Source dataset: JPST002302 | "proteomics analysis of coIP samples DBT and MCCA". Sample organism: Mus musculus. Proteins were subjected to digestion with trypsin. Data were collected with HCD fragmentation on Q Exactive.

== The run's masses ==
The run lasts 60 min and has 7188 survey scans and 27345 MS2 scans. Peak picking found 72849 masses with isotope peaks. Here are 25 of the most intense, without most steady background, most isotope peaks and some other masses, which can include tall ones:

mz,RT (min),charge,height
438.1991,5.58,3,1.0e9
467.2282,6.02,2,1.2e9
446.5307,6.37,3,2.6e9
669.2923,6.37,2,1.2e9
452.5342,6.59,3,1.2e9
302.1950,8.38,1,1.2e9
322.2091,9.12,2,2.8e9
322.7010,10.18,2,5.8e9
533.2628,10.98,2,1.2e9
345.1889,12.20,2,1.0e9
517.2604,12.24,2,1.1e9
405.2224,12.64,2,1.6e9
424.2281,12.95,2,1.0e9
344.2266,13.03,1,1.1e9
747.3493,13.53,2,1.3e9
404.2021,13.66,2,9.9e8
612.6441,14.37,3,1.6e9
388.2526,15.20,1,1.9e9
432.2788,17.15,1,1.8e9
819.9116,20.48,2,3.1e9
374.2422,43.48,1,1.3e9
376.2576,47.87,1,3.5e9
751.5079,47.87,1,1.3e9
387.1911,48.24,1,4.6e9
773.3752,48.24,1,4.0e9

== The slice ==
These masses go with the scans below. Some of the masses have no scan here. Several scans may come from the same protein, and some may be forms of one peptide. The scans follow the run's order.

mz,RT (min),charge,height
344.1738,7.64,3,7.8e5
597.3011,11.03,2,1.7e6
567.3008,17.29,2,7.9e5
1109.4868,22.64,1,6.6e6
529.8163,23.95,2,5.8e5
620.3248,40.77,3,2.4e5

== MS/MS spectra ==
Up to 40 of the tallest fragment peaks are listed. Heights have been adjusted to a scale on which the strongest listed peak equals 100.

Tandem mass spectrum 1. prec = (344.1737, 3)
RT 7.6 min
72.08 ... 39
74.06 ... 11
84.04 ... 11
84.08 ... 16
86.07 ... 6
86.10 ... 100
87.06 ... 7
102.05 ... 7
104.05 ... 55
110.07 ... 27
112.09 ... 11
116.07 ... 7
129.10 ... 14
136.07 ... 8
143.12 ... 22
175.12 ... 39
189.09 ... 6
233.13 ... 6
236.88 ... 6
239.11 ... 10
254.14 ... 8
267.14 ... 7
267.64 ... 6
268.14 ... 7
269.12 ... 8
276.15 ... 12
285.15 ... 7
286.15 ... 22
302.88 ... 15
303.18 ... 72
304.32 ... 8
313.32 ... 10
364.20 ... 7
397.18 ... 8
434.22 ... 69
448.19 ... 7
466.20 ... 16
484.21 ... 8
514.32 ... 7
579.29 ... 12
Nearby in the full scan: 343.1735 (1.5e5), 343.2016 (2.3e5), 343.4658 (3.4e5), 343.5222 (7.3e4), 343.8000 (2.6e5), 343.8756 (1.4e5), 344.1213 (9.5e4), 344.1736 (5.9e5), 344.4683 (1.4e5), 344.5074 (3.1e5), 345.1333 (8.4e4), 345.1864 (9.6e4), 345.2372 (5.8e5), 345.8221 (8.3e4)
Fragment annotation: 175.12 -> y1+ +R, 303.18 -> y2+ +Q, 434.22 -> y3+ +M, 397.18 -> b4+, 484.21 -> b5+ +S, 286.15 -> y2-NH3+, 466.20 -> b5-H2O+, 579.29 -> b6-H2O+, 268.14 -> a3+, 189.09 -> int TS, 239.11 -> int TH, 74.06 -> T immonium, 84.04 -> Q-NH3 immonium, 86.10 -> L/I immonium, 104.05 -> M immonium, 110.07 -> H immonium, 112.09 -> R-NH3 immonium
Suggested sequence: GTHTSLMQR
Confidence in the match: secure, 99%

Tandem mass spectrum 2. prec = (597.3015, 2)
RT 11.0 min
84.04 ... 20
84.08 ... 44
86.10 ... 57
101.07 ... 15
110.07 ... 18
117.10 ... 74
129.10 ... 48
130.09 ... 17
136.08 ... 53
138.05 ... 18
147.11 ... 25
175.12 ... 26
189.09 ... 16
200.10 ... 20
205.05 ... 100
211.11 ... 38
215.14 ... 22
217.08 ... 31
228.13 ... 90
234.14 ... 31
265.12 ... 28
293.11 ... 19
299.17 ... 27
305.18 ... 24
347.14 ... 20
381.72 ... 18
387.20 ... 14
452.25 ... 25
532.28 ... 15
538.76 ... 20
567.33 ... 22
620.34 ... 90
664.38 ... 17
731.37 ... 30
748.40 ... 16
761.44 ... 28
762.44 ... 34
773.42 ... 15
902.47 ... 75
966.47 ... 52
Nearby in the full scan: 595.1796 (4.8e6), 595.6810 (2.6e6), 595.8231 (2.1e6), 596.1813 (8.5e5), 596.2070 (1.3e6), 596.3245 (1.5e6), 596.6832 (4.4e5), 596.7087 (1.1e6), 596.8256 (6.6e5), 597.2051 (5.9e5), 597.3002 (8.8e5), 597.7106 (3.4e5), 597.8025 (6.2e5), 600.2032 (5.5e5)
Fragment annotation: 147.11 -> y1+ +K, 234.14 -> y2+ +S, 305.18 -> y3+ +A, 452.25 -> y4+ +F, 620.34 -> y6+ +PA, 748.40 -> y7+ +Q, 966.47 -> y9+ +AM[Oxidation], 228.13 -> b2+ +VQ, 299.17 -> b3+ +A, 129.10 -> y1-H2O+, 130.09 -> y1-NH3+, 731.37 -> y7-NH3+, 902.47 -> y9-CH4SO+, 538.76 -> y10-H2O++, 211.11 -> b2-NH3+, 347.14 -> int QAM[Oxidation], 387.20 -> int PAFA, 84.04 -> Q-NH3 immonium, 84.08 -> K-NH3 immonium, 101.07 -> Q immonium
Suggested sequence: VQAM[Oxidation]QPAFASK
Confidence in the match: secure, 99%

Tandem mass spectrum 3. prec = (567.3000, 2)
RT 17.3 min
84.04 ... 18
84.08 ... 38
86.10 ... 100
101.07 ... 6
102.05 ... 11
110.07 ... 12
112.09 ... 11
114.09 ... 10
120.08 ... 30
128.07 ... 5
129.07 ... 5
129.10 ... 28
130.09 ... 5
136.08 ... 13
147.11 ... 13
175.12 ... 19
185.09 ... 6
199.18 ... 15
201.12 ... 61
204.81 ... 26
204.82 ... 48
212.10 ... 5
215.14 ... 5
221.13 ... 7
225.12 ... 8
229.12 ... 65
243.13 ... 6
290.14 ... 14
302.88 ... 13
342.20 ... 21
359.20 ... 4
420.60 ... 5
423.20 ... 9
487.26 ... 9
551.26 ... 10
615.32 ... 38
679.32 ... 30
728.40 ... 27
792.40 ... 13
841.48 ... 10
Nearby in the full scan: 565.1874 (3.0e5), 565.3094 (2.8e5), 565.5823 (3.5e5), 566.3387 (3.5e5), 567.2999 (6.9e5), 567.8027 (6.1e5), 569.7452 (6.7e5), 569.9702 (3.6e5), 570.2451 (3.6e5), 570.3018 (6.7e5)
Fragment annotation: 175.12 -> y1+ +R, 423.20 -> y3+ +TM[Oxidation], 551.26 -> y4+ +Q, 679.32 -> y5+ +Q, 792.40 -> y6+ +I, 229.12 -> b2+ +DL, 342.20 -> b3+ +L, 359.20 -> y3-CH4SO+, 487.26 -> y4-CH4SO+, 615.32 -> y5-CH4SO+, 728.40 -> y6-CH4SO+, 841.48 -> y7-CH4SO+, 201.12 -> a2+, 84.04 -> Q-NH3 immonium, 86.10 -> L/I immonium, 101.07 -> Q immonium, 112.09 -> R-NH3 immonium
Suggested sequence: DLLIQQTM[Oxidation]R
Confidence in the match: secure, 99%

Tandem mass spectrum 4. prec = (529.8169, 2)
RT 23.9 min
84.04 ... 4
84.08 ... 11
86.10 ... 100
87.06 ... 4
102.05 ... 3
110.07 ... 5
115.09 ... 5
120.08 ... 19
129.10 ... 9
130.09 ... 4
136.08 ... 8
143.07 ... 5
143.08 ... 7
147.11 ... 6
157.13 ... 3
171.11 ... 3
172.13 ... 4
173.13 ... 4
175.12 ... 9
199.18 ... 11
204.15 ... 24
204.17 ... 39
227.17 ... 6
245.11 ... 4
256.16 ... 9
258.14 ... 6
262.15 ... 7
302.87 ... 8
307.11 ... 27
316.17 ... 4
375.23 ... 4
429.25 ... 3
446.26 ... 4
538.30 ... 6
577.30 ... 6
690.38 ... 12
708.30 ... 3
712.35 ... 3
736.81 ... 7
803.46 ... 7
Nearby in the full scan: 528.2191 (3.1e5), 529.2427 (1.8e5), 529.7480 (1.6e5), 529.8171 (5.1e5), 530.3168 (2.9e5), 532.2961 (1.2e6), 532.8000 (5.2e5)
Fragment annotation: 147.11 -> y1+ +K, 446.26 -> y4+ +AVE, 577.30 -> y5+ +M, 690.38 -> y6+ +I, 803.46 -> y7+ +I, 143.08 -> b2+ +AA, 256.16 -> b3+ +I, 129.10 -> y1-H2O+, 130.09 -> y1-NH3+, 258.14 -> y2-H2O+, 115.09 -> a2+, 171.11 -> int AV, 199.18 -> int II-CO, 227.17 -> int II, 316.17 -> int IMA, 429.25 -> int IIMA, 84.04 -> E-H2O immonium, 84.08 -> K-NH3 immonium, 86.10 -> L/I immonium, 102.05 -> E immonium
Suggested sequence: AAIIIMAVEK
Confidence in the match: secure, 99%

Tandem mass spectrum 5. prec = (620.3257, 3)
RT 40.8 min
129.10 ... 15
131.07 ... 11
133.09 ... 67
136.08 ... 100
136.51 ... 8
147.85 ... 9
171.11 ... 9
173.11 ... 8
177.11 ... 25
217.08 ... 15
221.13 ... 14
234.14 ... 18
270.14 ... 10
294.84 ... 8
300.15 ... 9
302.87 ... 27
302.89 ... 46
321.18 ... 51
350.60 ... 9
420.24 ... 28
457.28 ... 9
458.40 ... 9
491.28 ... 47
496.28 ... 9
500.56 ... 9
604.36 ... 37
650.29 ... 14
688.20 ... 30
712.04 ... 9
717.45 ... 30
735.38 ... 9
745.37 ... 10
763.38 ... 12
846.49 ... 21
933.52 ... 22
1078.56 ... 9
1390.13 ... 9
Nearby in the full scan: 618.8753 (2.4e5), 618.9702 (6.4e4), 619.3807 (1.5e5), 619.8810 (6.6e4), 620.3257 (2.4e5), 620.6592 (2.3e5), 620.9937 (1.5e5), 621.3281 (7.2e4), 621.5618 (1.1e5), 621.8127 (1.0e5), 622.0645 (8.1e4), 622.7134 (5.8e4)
Fragment annotation: 234.14 -> y2+ +SK, 321.18 -> y3+ +S, 420.24 -> y4+ +V, 491.28 -> y5+ +A, 604.36 -> y6+ +L, 717.45 -> y7+ +L, 846.49 -> y8+ +E, 933.52 -> y9+ +S, 650.29 -> b6+, 763.38 -> b7+ +L, 129.10 -> y1-H2O+, 745.37 -> b7-H2O+, 221.13 -> a2+, 735.38 -> a7+, 171.11 -> int IG, 217.08 -> int SE, 136.08 -> Y immonium
Suggested sequence: FTC[Carbamidomethyl]IGALYSELLAVSSK
Confidence in the match: secure, 99%

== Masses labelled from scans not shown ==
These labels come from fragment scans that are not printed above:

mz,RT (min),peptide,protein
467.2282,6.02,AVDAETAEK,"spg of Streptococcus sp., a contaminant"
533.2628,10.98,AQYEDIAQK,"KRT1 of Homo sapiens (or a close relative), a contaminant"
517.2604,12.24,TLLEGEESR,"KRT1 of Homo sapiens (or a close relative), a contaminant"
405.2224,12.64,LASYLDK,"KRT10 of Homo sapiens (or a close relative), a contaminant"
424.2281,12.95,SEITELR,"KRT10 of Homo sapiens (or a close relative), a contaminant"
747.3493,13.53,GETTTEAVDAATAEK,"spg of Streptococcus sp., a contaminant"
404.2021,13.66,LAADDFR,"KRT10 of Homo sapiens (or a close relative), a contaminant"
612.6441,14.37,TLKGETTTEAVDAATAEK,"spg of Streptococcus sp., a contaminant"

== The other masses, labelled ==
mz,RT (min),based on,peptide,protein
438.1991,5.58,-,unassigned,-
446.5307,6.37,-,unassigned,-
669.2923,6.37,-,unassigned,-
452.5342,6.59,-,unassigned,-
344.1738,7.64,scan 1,GTHTSLMQR,Ubr5
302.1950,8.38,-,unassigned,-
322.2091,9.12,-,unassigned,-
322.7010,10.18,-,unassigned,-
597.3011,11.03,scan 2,VQAM[Oxidation]QPAFASK,Ubr5
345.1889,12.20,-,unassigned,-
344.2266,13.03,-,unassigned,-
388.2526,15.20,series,"likely an ethoxylated polymer, in a series with steps of C2H4O",-
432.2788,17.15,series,"likely an ethoxylated polymer, in a series with steps of C2H4O",-
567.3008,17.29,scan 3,DLLIQQTM[Oxidation]R,Ubr5
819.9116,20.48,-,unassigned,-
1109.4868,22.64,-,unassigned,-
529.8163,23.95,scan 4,AAIIIMAVEK,Ubr5
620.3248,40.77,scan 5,FTC[Carbamidomethyl]IGALYSELLAVSSK,Ubr5
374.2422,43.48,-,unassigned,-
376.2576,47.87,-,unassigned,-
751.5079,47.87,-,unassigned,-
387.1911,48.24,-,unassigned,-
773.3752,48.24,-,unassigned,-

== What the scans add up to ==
- Scans 1, 2, 3, 4 and 5: 5 peptides of E3 ubiquitin-protein ligase UBR5 (Ubr5, Q80TP3). These scans cover residues 365-381, 858-867, 2243-2251, 2315-2323 and 2399-2409 of its 2792 residues.